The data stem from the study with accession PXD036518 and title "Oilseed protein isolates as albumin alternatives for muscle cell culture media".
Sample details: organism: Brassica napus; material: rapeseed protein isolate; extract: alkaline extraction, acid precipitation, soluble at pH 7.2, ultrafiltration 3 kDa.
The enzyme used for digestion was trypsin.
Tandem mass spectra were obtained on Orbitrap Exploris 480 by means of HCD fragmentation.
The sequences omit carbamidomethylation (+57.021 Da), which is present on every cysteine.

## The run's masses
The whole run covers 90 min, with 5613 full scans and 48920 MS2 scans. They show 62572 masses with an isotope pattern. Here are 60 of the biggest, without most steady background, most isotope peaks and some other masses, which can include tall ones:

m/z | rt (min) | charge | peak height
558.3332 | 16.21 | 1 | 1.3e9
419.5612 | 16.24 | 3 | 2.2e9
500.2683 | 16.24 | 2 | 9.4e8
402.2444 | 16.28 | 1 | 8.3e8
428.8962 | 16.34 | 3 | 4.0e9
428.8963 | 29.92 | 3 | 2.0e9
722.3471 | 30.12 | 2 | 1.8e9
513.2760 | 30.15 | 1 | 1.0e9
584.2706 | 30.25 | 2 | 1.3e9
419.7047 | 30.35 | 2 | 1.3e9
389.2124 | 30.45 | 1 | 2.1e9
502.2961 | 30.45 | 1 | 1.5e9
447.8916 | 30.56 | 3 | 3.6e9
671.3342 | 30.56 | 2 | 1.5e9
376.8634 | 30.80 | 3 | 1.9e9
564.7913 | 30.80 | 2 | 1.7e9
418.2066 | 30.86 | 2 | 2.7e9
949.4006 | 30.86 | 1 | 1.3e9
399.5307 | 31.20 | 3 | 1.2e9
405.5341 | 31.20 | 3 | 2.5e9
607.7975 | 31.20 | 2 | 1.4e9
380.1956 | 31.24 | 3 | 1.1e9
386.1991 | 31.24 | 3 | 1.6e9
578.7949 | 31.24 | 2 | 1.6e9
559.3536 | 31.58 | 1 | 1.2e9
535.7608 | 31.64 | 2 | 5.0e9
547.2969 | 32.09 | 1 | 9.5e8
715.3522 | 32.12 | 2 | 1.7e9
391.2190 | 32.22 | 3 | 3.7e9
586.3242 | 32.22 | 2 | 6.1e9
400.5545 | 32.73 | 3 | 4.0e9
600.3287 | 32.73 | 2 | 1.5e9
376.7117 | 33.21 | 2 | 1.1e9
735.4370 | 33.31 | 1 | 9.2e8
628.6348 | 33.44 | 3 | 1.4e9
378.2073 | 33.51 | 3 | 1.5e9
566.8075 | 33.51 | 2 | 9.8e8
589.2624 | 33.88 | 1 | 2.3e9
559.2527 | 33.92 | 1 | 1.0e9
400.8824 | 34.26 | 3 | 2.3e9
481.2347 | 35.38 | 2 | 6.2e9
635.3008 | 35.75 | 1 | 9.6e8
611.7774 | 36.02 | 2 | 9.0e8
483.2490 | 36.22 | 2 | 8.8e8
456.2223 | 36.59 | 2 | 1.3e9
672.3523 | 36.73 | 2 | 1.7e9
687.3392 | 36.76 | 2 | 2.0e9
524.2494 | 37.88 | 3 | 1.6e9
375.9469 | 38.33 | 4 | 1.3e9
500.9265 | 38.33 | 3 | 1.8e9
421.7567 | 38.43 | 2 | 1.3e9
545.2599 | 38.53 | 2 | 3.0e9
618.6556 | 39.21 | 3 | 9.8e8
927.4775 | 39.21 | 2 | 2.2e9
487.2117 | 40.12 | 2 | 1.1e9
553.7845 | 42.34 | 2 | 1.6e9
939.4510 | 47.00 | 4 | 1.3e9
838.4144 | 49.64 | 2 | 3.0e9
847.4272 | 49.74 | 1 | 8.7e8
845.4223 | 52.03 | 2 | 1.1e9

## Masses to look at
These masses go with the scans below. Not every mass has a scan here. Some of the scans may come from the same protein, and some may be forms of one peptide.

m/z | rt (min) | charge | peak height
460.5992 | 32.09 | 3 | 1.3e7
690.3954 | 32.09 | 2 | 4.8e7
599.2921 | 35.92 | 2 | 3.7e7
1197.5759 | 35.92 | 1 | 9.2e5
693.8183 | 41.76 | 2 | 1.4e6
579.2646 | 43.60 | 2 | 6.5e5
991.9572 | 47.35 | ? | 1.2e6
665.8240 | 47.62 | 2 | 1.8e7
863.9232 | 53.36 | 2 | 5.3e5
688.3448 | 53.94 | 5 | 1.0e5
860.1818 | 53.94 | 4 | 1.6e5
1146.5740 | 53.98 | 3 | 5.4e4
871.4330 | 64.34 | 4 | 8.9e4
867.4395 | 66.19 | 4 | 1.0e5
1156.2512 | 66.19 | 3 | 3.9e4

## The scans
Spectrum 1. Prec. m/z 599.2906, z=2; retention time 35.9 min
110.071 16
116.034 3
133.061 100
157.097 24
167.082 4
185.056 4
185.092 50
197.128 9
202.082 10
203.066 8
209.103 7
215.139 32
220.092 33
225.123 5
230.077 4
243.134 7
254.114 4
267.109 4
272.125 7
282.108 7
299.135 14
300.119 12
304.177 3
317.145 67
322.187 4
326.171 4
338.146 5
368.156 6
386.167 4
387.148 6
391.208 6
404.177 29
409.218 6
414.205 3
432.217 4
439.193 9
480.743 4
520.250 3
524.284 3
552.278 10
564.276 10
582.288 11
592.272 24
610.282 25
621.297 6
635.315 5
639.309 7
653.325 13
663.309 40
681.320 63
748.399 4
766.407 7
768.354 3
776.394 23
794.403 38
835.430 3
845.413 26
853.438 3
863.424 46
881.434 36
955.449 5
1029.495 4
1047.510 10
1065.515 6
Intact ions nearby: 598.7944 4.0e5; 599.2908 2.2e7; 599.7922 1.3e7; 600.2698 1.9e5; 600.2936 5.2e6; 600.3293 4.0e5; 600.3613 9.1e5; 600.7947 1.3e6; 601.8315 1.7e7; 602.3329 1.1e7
What it could be:
  ELTEHAISPSN - very high, 99%
Protein: a variant or close relative of hypothetical protein (BnaA01g24560D, A0A078H9R3)
Fragment assignments:
110.071 16 imm(H)
116.034 3 y1-NH3
133.061 100 y1
157.097 24 int(SP-CO)
167.082 4 int(SP-H2O)
185.056 4 unknown
185.092 50 int(SP)
197.128 9 unknown
202.082 10 y2-H2O
203.066 8 y2-NH3
209.103 7 int(HA)
215.139 32 a2
220.092 33 y2
225.123 5 b2-H2O
230.077 4 unknown
243.134 7 b2
254.114 4 int(SPS-H2O)
267.109 4 int(EH)
272.125 7 int(SPS)
282.108 7 unknown
299.135 14 y3-H2O
300.119 12 y3-NH3
304.177 3 unknown
317.145 67 y3
322.187 4 int(HAI)
326.171 4 b3-H2O
338.146 5 int(EHA)
368.156 6 int(TEH)
386.167 4 y4-H2O
387.148 6 y4-NH3
391.208 6 unknown
404.177 29 y4
409.218 6 int(HAIS)
414.205 3 unknown
432.217 4 b8-H2O++
439.193 9 int(TEHA)
480.743 4 b9-H2O++
520.250 3 unknown
524.284 3 unknown
552.278 10 unknown
564.276 10 unknown
582.288 11 a5
592.272 24 b5-H2O
610.282 25 b5
621.297 6 unknown
635.315 5 unknown
639.309 7 unknown
653.325 13 a6
663.309 40 b6-H2O
681.320 63 b6
748.399 4 unknown
766.407 7 a7
768.354 3 unknown
776.394 23 b7-H2O
794.403 38 b7
835.430 3 unknown
845.413 26 unknown
853.438 3 a8
863.424 46 b8-H2O
881.434 36 b8
955.449 5 y9
1029.495 4 unknown
1047.510 10 b10-H2O
1065.515 6 b10

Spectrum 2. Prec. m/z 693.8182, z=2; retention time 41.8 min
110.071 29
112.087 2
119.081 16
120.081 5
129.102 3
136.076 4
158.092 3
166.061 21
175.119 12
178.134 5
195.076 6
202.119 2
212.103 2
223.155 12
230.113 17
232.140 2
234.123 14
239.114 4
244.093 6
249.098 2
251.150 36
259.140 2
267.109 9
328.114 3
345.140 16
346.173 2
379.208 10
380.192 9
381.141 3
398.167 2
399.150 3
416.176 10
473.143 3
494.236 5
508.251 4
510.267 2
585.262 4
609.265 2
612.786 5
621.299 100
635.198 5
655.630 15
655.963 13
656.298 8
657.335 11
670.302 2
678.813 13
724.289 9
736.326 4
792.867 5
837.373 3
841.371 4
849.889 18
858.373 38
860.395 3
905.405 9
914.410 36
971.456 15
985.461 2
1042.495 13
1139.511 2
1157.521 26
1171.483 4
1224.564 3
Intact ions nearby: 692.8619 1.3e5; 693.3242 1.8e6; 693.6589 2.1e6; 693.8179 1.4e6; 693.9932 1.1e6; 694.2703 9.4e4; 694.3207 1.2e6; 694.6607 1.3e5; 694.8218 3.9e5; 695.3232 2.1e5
What it could be:
  TQDAIYSNDFGR - very high, 99%
Protein: a variant or close relative of hypothetical protein (BnaA01g24560D, A0A078H9R3)
Fragment assignments:
110.071 29 unknown
112.087 2 imm(R-NH3)
119.081 16 unknown
120.081 5 imm(F)
129.102 3 unknown
136.076 4 imm(Y)
158.092 3 y1-NH3
166.061 21 unknown
175.119 12 y1
178.134 5 unknown
195.076 6 unknown
202.119 2 a2
212.103 2 b2-H2O
223.155 12 unknown
230.113 17 b2
232.140 2 y2
234.123 14 unknown
239.114 4 unknown
244.093 6 unknown
249.098 2 unknown
251.150 36 unknown
259.140 2 unknown
267.109 9 unknown
328.114 3 b3-NH3
345.140 16 b3
346.173 2 unknown
379.208 10 y3
380.192 9 unknown
381.141 3 unknown
398.167 2 b4-H2O
399.150 3 b4-NH3
416.176 10 b4
473.143 3 unknown
494.236 5 y4
508.251 4 unknown
510.267 2 unknown
585.262 4 unknown
609.265 2 unknown
612.786 5 unknown
621.299 100 unknown
635.198 5 unknown
655.630 15 unknown
655.963 13 unknown
656.298 8 unknown
657.335 11 unknown
670.302 2 unknown
678.813 13 unknown
724.289 9 unknown
736.326 4 unknown
792.867 5 unknown
837.373 3 unknown
841.371 4 unknown
849.889 18 unknown
858.373 38 y7
860.395 3 unknown
905.405 9 unknown
914.410 36 unknown
971.456 15 y8
985.461 2 unknown
1042.495 13 y9
1139.511 2 y10-H2O
1157.521 26 y10
1171.483 4 unknown
1224.564 3 unknown

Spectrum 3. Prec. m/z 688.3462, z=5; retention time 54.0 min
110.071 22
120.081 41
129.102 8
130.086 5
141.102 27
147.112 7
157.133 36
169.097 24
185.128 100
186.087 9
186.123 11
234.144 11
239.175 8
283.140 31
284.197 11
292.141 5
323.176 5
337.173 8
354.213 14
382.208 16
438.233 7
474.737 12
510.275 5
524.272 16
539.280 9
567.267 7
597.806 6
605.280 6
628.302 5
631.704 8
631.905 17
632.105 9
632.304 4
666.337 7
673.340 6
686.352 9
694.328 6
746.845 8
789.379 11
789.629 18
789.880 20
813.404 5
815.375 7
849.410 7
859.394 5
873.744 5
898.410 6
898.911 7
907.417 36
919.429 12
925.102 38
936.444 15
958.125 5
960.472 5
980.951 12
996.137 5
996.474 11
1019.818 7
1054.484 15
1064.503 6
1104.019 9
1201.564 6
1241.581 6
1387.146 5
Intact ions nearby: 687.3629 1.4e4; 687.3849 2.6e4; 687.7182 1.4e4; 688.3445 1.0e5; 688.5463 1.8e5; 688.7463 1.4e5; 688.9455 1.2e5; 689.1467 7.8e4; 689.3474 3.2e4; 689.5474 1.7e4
What it could be:
  IAVPANVPGHFQVFFPSHSGFHQSYFTGFSK - very high, 99%
Protein: a variant or close relative of hypothetical protein (BnaA01g24560D, A0A078H9R3)
Fragment assignments:
110.071 22 imm(H)
120.081 41 imm(F)
129.102 8 y1-H2O
130.086 5 y1-NH3
141.102 27 int(PA-CO)
147.112 7 y1
157.133 36 a2
169.097 24 int(PA)
185.128 100 b2
186.087 9 int(AN)
186.123 11 unknown
234.144 11 y2
239.175 8 unknown
283.140 31 int(PAN)
284.197 11 b3
292.141 5 int(PGH)
323.176 5 unknown
337.173 8 unknown
354.213 14 unknown
382.208 16 int(VPAN)
438.233 7 y4
474.737 12 unknown
510.275 5 unknown
524.272 16 unknown
539.280 9 y5
567.267 7 int(PGHFQ)
597.806 6 unknown
605.280 6 y16+++
628.302 5 unknown
631.704 8 y28^5
631.905 17 y28^5 isotope
632.105 9 y28^5 2nd isotope
632.304 4 y28^5 3rd isotope
666.337 7 int(PGHFQV)
673.340 6 unknown
686.352 9 y6
694.328 6 y12-H2O++
746.845 8 y13++
789.379 11 unknown
789.629 18 unknown
789.880 20 unknown
813.404 5 unknown
815.375 7 y14++
849.410 7 y7
859.394 5 unknown
873.744 5 y22+++
898.410 6 y16-H2O++
898.911 7 y16-NH3++
907.417 36 y16++
919.429 12 unknown
925.102 38 y24+++
936.444 15 y8
958.125 5 y25+++
960.472 5 unknown
980.951 12 y17++
996.137 5 y26+++
996.474 11 y26+++ isotope
1019.818 7 unknown
1054.484 15 y18++
1064.503 6 y9
1104.019 9 y19++
1201.564 6 y10
1241.581 6 y21++
1387.146 5 y24++

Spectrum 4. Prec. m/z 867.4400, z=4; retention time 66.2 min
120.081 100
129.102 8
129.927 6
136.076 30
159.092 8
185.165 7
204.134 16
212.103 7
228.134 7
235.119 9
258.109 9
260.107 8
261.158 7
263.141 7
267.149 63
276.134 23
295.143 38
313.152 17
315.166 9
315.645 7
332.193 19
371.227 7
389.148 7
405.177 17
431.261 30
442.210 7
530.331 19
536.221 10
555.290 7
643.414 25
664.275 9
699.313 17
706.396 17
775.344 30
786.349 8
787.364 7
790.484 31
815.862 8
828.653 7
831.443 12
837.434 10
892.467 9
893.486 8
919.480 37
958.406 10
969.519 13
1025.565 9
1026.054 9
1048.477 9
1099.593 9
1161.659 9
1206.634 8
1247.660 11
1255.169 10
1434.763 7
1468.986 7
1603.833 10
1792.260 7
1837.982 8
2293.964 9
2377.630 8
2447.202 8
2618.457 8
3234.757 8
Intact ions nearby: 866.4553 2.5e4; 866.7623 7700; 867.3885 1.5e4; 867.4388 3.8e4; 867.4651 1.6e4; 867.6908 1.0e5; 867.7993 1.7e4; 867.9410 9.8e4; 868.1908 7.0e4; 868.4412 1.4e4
What it could be:
  FFFQEMQPNTFLVPHHLDADYVFLVVQGK - very high, 99%
Protein: a variant or close relative of hypothetical protein (BnaA01g24560D, A0A078H9R3)
Fragment assignments:
120.081 100 imm(F)
129.102 8 y1-H2O
129.927 6 unknown
136.076 30 imm(Y)
159.092 8 unknown
185.165 7 unknown
204.134 16 y2
212.103 7 int(PN)
228.134 7 int(VQ)
235.119 9 int(PH)
258.109 9 int(QE)
260.107 8 int(MQ)
261.158 7 int(FL)
263.141 7 int(YV)
267.149 63 a2
276.134 23 int(FQ)
295.143 38 b2
313.152 17 int(PNT)
315.166 9 y3-NH3
315.645 7 unknown
332.193 19 y3
371.227 7 unknown
389.148 7 int(QEM)
405.177 17 int(FQE)
431.261 30 y4
442.210 7 b3
530.331 19 y5
536.221 10 int(FQEM)
555.290 7 unknown
643.414 25 y6
664.275 9 unknown
699.313 17 b5
706.396 17 unknown
775.344 30 unknown
786.349 8 unknown
787.364 7 unknown
790.484 31 y7
815.862 8 unknown
828.653 7 unknown
831.443 12 unknown
837.434 10 unknown
892.467 9 unknown
893.486 8 unknown
919.480 37 y16++
958.406 10 b7
969.519 13 unknown
1025.565 9 y18++
1026.054 9 unknown
1048.477 9 unknown
1099.593 9 unknown
1161.659 9 unknown
1206.634 8 y21++
1247.660 11 unknown
1255.169 10 y22++
1434.763 7 unknown
1468.986 7 unknown
1603.833 10 y14
1792.260 7 unknown
1837.982 8 y16
2293.964 9 unknown
2377.630 8 unknown
2447.202 8 unknown
2618.457 8 unknown
3234.757 8 unknown

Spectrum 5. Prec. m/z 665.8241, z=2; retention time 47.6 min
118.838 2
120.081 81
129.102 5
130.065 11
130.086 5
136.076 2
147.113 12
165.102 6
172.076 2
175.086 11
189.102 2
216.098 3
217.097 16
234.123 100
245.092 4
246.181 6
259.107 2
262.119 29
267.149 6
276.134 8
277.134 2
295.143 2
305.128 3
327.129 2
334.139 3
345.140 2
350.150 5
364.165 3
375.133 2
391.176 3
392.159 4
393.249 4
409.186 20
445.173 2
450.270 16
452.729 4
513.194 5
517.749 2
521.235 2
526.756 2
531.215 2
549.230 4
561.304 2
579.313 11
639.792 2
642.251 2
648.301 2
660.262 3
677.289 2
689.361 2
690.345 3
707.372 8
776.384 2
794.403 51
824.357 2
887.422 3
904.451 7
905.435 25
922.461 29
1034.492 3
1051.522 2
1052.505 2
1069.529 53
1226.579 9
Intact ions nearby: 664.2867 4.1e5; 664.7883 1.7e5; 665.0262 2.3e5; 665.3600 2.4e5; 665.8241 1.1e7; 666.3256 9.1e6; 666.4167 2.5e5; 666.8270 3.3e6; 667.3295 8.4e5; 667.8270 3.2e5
What it could be:
  NFFQSQEGFVK - very high, 99%
Protein: a variant or close relative of hypothetical protein (BnaA01g24560D, A0A078H9R3)
Fragment assignments:
118.838 2 unknown
120.081 81 imm(F)
129.102 5 y1-H2O
130.065 11 unknown
130.086 5 y1-NH3
136.076 2 unknown
147.113 12 y1
165.102 6 unknown
172.076 2 unknown
175.086 11 unknown
189.102 2 unknown
216.098 3 int(QS)
217.097 16 unknown
234.123 100 a2
245.092 4 b2-NH3
246.181 6 y2
259.107 2 unknown
262.119 29 b2
267.149 6 int(FF-CO)
276.134 8 int(FQ)
277.134 2 unknown
295.143 2 int(FF)
305.128 3 unknown
327.129 2 int(SQE-H2O)
334.139 3 int(EGF)
345.140 2 int(SQE)
350.150 5 unknown
364.165 3 unknown
375.133 2 unknown
391.176 3 b3-H2O
392.159 4 b3-NH3
393.249 4 y3
409.186 20 b3
445.173 2 unknown
450.270 16 y4
452.729 4 y8-H2O++
513.194 5 unknown
517.749 2 unknown
521.235 2 unknown
526.756 2 y9-NH3++
531.215 2 unknown
549.230 4 unknown
561.304 2 y5-H2O
579.313 11 y5
639.792 2 unknown
642.251 2 unknown
648.301 2 unknown
660.262 3 unknown
677.289 2 unknown
689.361 2 y6-H2O
690.345 3 y6-NH3
707.372 8 y6
776.384 2 unknown
794.403 51 y7
824.357 2 unknown
887.422 3 unknown
904.451 7 y8-H2O
905.435 25 y8-NH3
922.461 29 y8
1034.492 3 unknown
1051.522 2 y9-H2O
1052.505 2 y9-NH3
1069.529 53 y9
1226.579 9 unknown

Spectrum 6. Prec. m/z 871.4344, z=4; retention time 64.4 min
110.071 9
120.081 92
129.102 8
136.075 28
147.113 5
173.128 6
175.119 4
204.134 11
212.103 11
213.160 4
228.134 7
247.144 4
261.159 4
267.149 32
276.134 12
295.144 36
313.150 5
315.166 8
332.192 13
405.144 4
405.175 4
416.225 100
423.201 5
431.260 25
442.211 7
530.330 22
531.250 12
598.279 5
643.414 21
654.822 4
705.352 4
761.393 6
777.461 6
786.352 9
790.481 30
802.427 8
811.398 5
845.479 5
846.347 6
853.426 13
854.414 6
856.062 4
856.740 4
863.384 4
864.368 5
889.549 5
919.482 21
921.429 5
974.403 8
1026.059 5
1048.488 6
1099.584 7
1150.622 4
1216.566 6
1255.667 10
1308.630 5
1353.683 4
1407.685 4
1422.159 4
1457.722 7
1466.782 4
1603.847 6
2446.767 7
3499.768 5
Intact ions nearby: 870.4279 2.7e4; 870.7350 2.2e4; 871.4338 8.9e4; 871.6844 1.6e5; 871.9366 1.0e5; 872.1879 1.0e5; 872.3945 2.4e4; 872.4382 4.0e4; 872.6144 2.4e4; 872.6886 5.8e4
Relative to scan 4, this peptide measures about 15.98 Da heavier. The peaks in common include that scan's y2, y3, y4, y5, y6, y7, y14 and y16++. Shifted by that mass: scan 4's b7 to 974.40.
What it could be:
  FFFQEM(ox)QPNTFLVPHHLDADYVFLVVQGK - very high, 99%
Protein: a variant or close relative of hypothetical protein (BnaA01g24560D, A0A078H9R3)
Fragment assignments:
110.071 9 imm(H)
120.081 92 imm(F)
129.102 8 y1-H2O
136.075 28 imm(Y)
147.113 5 y1
173.128 6 unknown
175.119 4 unknown
204.134 11 y2
212.103 11 int(PN)
213.160 4 int(LV)
228.134 7 int(VQ)
247.144 4 int(VF)
261.159 4 int(FL)
267.149 32 a2
276.134 12 int(FQ)
295.144 36 b2
313.150 5 int(PNT)
315.166 8 y3-NH3
332.192 13 y3
405.144 4 int(QEM(ox))
405.175 4 int(FQE)
416.225 100 unknown
423.201 5 int(FFQ)
431.260 25 y4
442.211 7 b3
530.330 22 y5
531.250 12 unknown
598.279 5 unknown
643.414 21 y6
654.822 4 unknown
705.352 4 unknown
761.393 6 unknown
777.461 6 unknown
786.352 9 unknown
790.481 30 y7
802.427 8 y14++
811.398 5 unknown
845.479 5 unknown
846.347 6 b6
853.426 13 unknown
854.414 6 unknown
856.062 4 unknown
856.740 4 unknown
863.384 4 unknown
864.368 5 unknown
889.549 5 y8
919.482 21 y16++
921.429 5 unknown
974.403 8 b7
1026.059 5 unknown
1048.488 6 unknown
1099.584 7 unknown
1150.622 4 y10-NH3
1216.566 6 unknown
1255.667 10 unknown
1308.630 5 unknown
1353.683 4 unknown
1407.685 4 unknown
1422.159 4 unknown
1457.722 7 unknown
1466.782 4 y13
1603.847 6 y14
2446.767 7 unknown
3499.768 5 unknown

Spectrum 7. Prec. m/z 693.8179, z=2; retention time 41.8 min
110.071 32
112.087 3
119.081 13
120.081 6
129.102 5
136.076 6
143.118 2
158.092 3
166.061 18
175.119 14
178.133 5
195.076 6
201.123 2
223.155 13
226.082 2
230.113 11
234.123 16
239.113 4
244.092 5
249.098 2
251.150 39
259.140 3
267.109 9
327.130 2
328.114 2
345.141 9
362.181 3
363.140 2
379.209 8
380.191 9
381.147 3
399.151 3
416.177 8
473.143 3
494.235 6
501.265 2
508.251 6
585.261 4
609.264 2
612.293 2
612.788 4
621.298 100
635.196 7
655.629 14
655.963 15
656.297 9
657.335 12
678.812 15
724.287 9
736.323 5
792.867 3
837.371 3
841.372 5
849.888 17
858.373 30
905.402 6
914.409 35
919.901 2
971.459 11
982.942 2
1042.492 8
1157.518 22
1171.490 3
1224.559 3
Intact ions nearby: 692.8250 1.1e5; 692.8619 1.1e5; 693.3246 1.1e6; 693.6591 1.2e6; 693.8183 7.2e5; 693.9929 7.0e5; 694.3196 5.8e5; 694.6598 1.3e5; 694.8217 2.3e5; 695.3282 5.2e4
Same precursor as scan 2 and at about the same time. Recurring here: that scan's b4, y1, y3, y4, y7, y8, y9 and y10.
What it could be:
  TQDAIYSNDFGR - very high, 99%
Protein: a variant or close relative of hypothetical protein (BnaA01g24560D, A0A078H9R3)
Fragment assignments:
110.071 32 unknown
112.087 3 imm(R-NH3)
119.081 13 unknown
120.081 6 imm(F)
129.102 5 unknown
136.076 6 imm(Y)
143.118 2 unknown
158.092 3 y1-NH3
166.061 18 unknown
175.119 14 y1
178.133 5 unknown
195.076 6 unknown
201.123 2 unknown
223.155 13 unknown
226.082 2 unknown
230.113 11 b2
234.123 16 unknown
239.113 4 unknown
244.092 5 unknown
249.098 2 unknown
251.150 39 unknown
259.140 3 unknown
267.109 9 unknown
327.130 2 b3-H2O
328.114 2 b3-NH3
345.141 9 b3
362.181 3 y3-NH3
363.140 2 unknown
379.209 8 y3
380.191 9 unknown
381.147 3 unknown
399.151 3 b4-NH3
416.177 8 b4
473.143 3 unknown
494.235 6 y4
501.265 2 unknown
508.251 6 unknown
585.261 4 unknown
609.264 2 unknown
612.293 2 unknown
612.788 4 unknown
621.298 100 unknown
635.196 7 unknown
655.629 14 unknown
655.963 15 unknown
656.297 9 unknown
657.335 12 unknown
678.812 15 unknown
724.287 9 unknown
736.323 5 unknown
792.867 3 unknown
837.371 3 unknown
841.372 5 unknown
849.888 17 unknown
858.373 30 y7
905.402 6 unknown
914.409 35 unknown
919.901 2 unknown
971.459 11 y8
982.942 2 unknown
1042.492 8 y9
1157.518 22 y10
1171.490 3 unknown
1224.559 3 unknown

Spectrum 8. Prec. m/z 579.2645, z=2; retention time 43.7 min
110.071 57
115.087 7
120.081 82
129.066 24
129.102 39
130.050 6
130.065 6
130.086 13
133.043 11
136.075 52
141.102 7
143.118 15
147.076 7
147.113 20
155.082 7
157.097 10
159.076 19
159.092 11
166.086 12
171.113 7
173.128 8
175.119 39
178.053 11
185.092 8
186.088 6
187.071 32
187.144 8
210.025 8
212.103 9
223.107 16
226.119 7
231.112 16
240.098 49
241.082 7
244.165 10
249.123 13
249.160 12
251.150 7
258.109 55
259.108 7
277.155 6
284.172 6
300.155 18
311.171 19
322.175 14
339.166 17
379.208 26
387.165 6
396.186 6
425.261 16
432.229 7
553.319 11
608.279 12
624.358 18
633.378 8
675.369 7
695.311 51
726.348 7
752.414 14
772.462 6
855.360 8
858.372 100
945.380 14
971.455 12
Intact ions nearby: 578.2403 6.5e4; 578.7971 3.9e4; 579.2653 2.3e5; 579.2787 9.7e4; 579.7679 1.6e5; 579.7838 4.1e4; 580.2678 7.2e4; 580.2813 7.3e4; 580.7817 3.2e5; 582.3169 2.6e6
Compared with scan 7, this peptide measures about 229.11 Da lighter. Shared peaks include that scan's y1, y3, y7 and y8. Moved by the same mass: scan 7's b4 to 187.07 (b2 here).
What it could be:
  DAIYSNDFGR - very high, 99%
Protein: a variant or close relative of hypothetical protein (BnaA01g24560D, A0A078H9R3)
Fragment assignments:
110.071 57 unknown
115.087 7 unknown
120.081 82 imm(F)
129.066 24 unknown
129.102 39 unknown
130.050 6 unknown
130.065 6 unknown
130.086 13 unknown
133.043 11 unknown
136.075 52 imm(Y)
141.102 7 unknown
143.118 15 unknown
147.076 7 unknown
147.113 20 unknown
155.082 7 unknown
157.097 10 unknown
159.076 19 a2
159.092 11 unknown
166.086 12 unknown
171.113 7 unknown
173.128 8 unknown
175.119 39 y1
178.053 11 unknown
185.092 8 unknown
186.088 6 unknown
187.071 32 b2
187.144 8 unknown
210.025 8 unknown
212.103 9 unknown
223.107 16 unknown
226.119 7 unknown
231.112 16 unknown
240.098 49 unknown
241.082 7 unknown
244.165 10 unknown
249.123 13 unknown
249.160 12 unknown
251.150 7 unknown
258.109 55 unknown
259.108 7 unknown
277.155 6 unknown
284.172 6 unknown
300.155 18 b3
311.171 19 unknown
322.175 14 unknown
339.166 17 unknown
379.208 26 y3
387.165 6 unknown
396.186 6 unknown
425.261 16 unknown
432.229 7 unknown
553.319 11 unknown
608.279 12 y5
624.358 18 unknown
633.378 8 unknown
675.369 7 unknown
695.311 51 y6
726.348 7 unknown
752.414 14 unknown
772.462 6 unknown
855.360 8 unknown
858.372 100 y7
945.380 14 unknown
971.455 12 y8

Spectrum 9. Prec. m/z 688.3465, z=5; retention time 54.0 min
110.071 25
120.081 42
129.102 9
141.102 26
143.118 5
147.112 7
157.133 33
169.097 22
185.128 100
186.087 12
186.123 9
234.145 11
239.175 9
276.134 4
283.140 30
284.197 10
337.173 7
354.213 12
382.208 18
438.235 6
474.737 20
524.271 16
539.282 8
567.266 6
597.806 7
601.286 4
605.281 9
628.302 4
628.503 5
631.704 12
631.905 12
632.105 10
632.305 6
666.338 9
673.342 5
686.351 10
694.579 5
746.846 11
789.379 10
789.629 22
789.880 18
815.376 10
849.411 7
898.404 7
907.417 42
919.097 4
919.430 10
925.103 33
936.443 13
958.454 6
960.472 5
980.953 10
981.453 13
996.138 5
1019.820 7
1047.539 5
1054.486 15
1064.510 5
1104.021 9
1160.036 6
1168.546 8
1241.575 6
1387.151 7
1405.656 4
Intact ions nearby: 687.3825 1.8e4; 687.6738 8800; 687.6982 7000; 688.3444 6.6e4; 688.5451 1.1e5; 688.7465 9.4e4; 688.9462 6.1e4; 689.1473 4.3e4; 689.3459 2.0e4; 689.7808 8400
The same precursor as scan 3 and at about the same time. Recurring here: that scan's y17++, y18++, y19++, y21++, y24++, y24+++, y26+++ and y28^5.
What it could be:
  IAVPANVPGHFQVFFPSHSGFHQSYFTGFSK - very high, 99%
Protein: a variant or close relative of hypothetical protein (BnaA01g24560D, A0A078H9R3)
Fragment assignments:
110.071 25 imm(H)
120.081 42 imm(F)
129.102 9 y1-H2O
141.102 26 int(PA-CO)
143.118 5 unknown
147.112 7 y1
157.133 33 a2
169.097 22 int(PA)
185.128 100 b2
186.087 12 int(AN)
186.123 9 unknown
234.145 11 y2
239.175 9 unknown
276.134 4 int(FQ)
283.140 30 int(PAN)
284.197 10 b3
337.173 7 unknown
354.213 12 unknown
382.208 18 int(VPAN)
438.235 6 y4
474.737 20 unknown
524.271 16 unknown
539.282 8 y5
567.266 6 int(PGHFQ)
597.806 7 unknown
601.286 4 y10++
605.281 9 y16+++
628.302 4 unknown
628.503 5 unknown
631.704 12 y28^5
631.905 12 y28^5 isotope
632.105 10 y28^5 2nd isotope
632.305 6 y28^5 3rd isotope
666.338 9 int(PGHFQV)
673.342 5 unknown
686.351 10 y6
694.579 5 unknown
746.846 11 y13++
789.379 10 unknown
789.629 22 unknown
789.880 18 unknown
815.376 10 y14++
849.411 7 y7
898.404 7 unknown
907.417 42 y16++
919.097 4 unknown
919.430 10 unknown
925.103 33 y24+++
936.443 13 y8
958.454 6 unknown
960.472 5 unknown
980.953 10 y17++
981.453 13 y17++ isotope
996.138 5 y26+++
1019.820 7 unknown
1047.539 5 unknown
1054.486 15 y18++
1064.510 5 y9
1104.021 9 y19++
1160.036 6 unknown
1168.546 8 unknown
1241.575 6 y21++
1387.151 7 y24++
1405.656 4 y12

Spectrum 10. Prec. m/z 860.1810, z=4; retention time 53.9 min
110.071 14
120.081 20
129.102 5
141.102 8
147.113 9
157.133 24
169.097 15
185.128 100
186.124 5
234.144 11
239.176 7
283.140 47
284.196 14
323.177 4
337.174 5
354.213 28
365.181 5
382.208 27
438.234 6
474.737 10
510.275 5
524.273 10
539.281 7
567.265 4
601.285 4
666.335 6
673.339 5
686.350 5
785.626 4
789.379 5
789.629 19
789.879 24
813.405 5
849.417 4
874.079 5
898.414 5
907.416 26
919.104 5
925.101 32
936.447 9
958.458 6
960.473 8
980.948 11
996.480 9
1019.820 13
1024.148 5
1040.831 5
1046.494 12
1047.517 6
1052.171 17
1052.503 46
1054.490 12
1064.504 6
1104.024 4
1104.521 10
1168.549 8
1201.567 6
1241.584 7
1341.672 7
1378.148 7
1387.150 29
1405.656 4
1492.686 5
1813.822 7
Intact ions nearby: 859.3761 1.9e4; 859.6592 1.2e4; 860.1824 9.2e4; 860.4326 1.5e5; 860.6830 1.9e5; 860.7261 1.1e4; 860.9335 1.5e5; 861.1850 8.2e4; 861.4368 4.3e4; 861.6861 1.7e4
The same neutral mass as scan 3, in a different charge state and at about the same time. Shared peaks include scan 3's y10, y16++, y17++, y18++, y19++, y21++, y24++ and y24+++.
What it could be:
  IAVPANVPGHFQVFFPSHSGFHQSYFTGFSK - very high, 99%
Protein: a variant or close relative of hypothetical protein (BnaA01g24560D, A0A078H9R3)
Fragment assignments:
110.071 14 imm(H)
120.081 20 imm(F)
129.102 5 y1-H2O
141.102 8 int(PA-CO)
147.113 9 y1
157.133 24 a2
169.097 15 int(PA)
185.128 100 b2
186.124 5 unknown
234.144 11 y2
239.176 7 unknown
283.140 47 int(PAN)
284.196 14 b3
323.177 4 unknown
337.174 5 unknown
354.213 28 unknown
365.181 5 unknown
382.208 27 int(VPAN)
438.234 6 y4
474.737 10 unknown
510.275 5 unknown
524.273 10 unknown
539.281 7 y5
567.265 4 int(PGHFQ)
601.285 4 y10++
666.335 6 int(PGHFQV)
673.339 5 unknown
686.350 5 y6
785.626 4 unknown
789.379 5 y28++++
789.629 19 y28++++ isotope
789.879 24 y28++++ 2nd isotope
813.405 5 unknown
849.417 4 y7
874.079 5 unknown
898.414 5 y16-H2O++
907.416 26 y16++
919.104 5 unknown
925.101 32 y24+++
936.447 9 y8
958.458 6 unknown
960.473 8 unknown
980.948 11 y17++
996.480 9 unknown
1019.820 13 b28+++
1024.148 5 unknown
1040.831 5 unknown
1046.494 12 y9-H2O
1047.517 6 unknown
1052.171 17 y28+++
1052.503 46 y28+++ isotope
1054.490 12 y18++
1064.504 6 y9
1104.024 4 y19++
1104.521 10 y19++ isotope
1168.549 8 unknown
1201.567 6 y10
1241.584 7 y21++
1341.672 7 unknown
1378.148 7 y24-H2O++
1387.150 29 y24++
1405.656 4 y12
1492.686 5 y13
1813.822 7 y16

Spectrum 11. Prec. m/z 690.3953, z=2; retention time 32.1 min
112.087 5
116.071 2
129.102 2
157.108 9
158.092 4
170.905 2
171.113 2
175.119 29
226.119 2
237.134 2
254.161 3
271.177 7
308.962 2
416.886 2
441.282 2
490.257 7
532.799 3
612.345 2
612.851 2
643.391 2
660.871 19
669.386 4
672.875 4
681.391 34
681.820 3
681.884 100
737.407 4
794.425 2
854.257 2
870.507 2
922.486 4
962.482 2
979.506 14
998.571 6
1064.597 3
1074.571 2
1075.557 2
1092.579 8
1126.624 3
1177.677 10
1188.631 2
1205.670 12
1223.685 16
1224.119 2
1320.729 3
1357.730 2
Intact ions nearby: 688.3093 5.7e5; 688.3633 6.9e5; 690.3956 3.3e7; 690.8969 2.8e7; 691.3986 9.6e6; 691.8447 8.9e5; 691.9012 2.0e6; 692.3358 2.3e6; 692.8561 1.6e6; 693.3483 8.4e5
What it could be:
  RPQQQVGQGIIR - very high, 99%
Protein: a variant or close relative of hypothetical protein (BnaA01g24560D, A0A078H9R3)
Fragment assignments:
112.087 5 imm(R-NH3)
116.071 2 unknown
129.102 2 unknown
157.108 9 y1-H2O
158.092 4 y1-NH3
170.905 2 unknown
171.113 2 int(GI)
175.119 29 y1
226.119 2 int(PQ)
237.134 2 b2-NH3
254.161 3 b2
271.177 7 y2-NH3
308.962 2 unknown
416.886 2 unknown
441.282 2 y4-NH3
490.257 7 b9++
532.799 3 unknown
612.345 2 y11++
612.851 2 y11++ isotope
643.391 2 y6
660.871 19 unknown
669.386 4 unknown
672.875 4 unknown
681.391 34 precursor-H2O++
681.820 3 unknown
681.884 100 precursor-NH3++
737.407 4 b6
794.425 2 b7
854.257 2 unknown
870.507 2 y8
922.486 4 b8
962.482 2 b9-NH3
979.506 14 b9
998.571 6 y9
1064.597 3 a10
1074.571 2 b10-H2O
1075.557 2 b10-NH3
1092.579 8 b10
1126.624 3 y10
1177.677 10 a11
1188.631 2 unknown
1205.670 12 b11
1223.685 16 y11
1224.119 2 unknown
1320.729 3 unknown
1357.730 2 unknown

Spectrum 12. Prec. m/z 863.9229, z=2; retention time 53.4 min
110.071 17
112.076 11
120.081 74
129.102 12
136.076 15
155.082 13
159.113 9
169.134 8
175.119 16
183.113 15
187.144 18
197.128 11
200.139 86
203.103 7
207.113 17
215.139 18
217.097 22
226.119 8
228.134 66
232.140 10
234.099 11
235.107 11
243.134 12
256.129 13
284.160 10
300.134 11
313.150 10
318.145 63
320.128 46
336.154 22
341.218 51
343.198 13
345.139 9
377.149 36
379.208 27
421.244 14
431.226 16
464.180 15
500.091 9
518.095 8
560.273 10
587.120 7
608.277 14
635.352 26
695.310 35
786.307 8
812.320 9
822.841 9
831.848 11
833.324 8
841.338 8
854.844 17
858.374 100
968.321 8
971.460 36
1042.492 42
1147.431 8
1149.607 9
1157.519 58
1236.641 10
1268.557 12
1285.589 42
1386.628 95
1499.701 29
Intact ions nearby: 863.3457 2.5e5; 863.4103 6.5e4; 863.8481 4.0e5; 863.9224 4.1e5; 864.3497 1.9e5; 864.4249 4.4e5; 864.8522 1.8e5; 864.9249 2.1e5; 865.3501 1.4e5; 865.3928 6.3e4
Compared with scan 2, this peptide measures about 340.21 Da heavier. Recurring here: that scan's y1, y2, y3, y7, y8, y9 and y10.
What it could be:
  NLLTQDAIYSNDFGR - very high, 99%
Protein: a variant or close relative of hypothetical protein (BnaA01g24560D, A0A078H9R3)
Fragment assignments:
110.071 17 unknown
112.076 11 unknown
120.081 74 imm(F)
129.102 12 unknown
136.076 15 imm(Y)
155.082 13 unknown
159.113 9 unknown
169.134 8 unknown
175.119 16 y1
183.113 15 unknown
187.144 18 int(LT-CO)
197.128 11 int(LT-H2O)
200.139 86 a2
203.103 7 unknown
207.113 17 unknown
215.139 18 int(LT)
217.097 22 unknown
226.119 8 unknown
228.134 66 b2
232.140 10 y2
234.099 11 unknown
235.107 11 unknown
243.134 12 unknown
256.129 13 unknown
284.160 10 unknown
300.134 11 unknown
313.150 10 unknown
318.145 63 unknown
320.128 46 unknown
336.154 22 unknown
341.218 51 b3
343.198 13 int(LTQ)
345.139 9 int(TQD)
377.149 36 int(NDF)
379.208 27 y3
421.244 14 unknown
431.226 16 unknown
464.180 15 int(SNDF)
500.091 9 unknown
518.095 8 unknown
560.273 10 unknown
587.120 7 unknown
608.277 14 y5
635.352 26 unknown
695.310 35 y6
786.307 8 unknown
812.320 9 unknown
822.841 9 unknown
831.848 11 unknown
833.324 8 unknown
841.338 8 unknown
854.844 17 unknown
858.374 100 y7
968.321 8 unknown
971.460 36 y8
1042.492 42 y9
1147.431 8 unknown
1149.607 9 unknown
1157.519 58 y10
1236.641 10 unknown
1268.557 12 y11-NH3
1285.589 42 y11
1386.628 95 y12
1499.701 29 y13

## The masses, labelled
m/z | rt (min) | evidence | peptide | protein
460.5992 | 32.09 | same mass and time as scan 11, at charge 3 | RPQQQVGQGIIR | a variant or close relative of hypothetical protein (A0A078H9R3)
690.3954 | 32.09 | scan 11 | RPQQQVGQGIIR | a variant or close relative of hypothetical protein (A0A078H9R3)
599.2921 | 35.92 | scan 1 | ELTEHAISPSN | a variant or close relative of hypothetical protein (A0A078H9R3)
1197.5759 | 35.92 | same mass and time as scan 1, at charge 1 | ELTEHAISPSN | a variant or close relative of hypothetical protein (A0A078H9R3)
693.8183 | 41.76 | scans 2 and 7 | TQDAIYSNDFGR | a variant or close relative of hypothetical protein (A0A078H9R3)
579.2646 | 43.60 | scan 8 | DAIYSNDFGR | a variant or close relative of hypothetical protein (A0A078H9R3)
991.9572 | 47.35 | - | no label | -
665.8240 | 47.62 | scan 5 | NFFQSQEGFVK | a variant or close relative of hypothetical protein (A0A078H9R3)
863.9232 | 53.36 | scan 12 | NLLTQDAIYSNDFGR | a variant or close relative of hypothetical protein (A0A078H9R3)
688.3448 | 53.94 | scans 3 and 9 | IAVPANVPGHFQVFFPSHSGFHQSYFTGFSK | a variant or close relative of hypothetical protein (A0A078H9R3)
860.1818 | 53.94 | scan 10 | IAVPANVPGHFQVFFPSHSGFHQSYFTGFSK | a variant or close relative of hypothetical protein (A0A078H9R3)
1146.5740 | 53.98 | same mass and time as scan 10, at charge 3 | IAVPANVPGHFQVFFPSHSGFHQSYFTGFSK | a variant or close relative of hypothetical protein (A0A078H9R3)
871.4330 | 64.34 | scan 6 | FFFQEM(ox)QPNTFLVPHHLDADYVFLVVQGK | a variant or close relative of hypothetical protein (A0A078H9R3)
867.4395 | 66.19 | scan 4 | FFFQEMQPNTFLVPHHLDADYVFLVVQGK | a variant or close relative of hypothetical protein (A0A078H9R3)
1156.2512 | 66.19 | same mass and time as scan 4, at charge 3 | FFFQEMQPNTFLVPHHLDADYVFLVVQGK | a variant or close relative of hypothetical protein (A0A078H9R3)

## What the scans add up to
- Scans 1, 2, 3, 4, 5, 6, 7, 8, 9, 10, 11 and 12: 8 peptides of hypothetical protein (BnaA01g24560D, A0A078H9R3) or of its close relatives.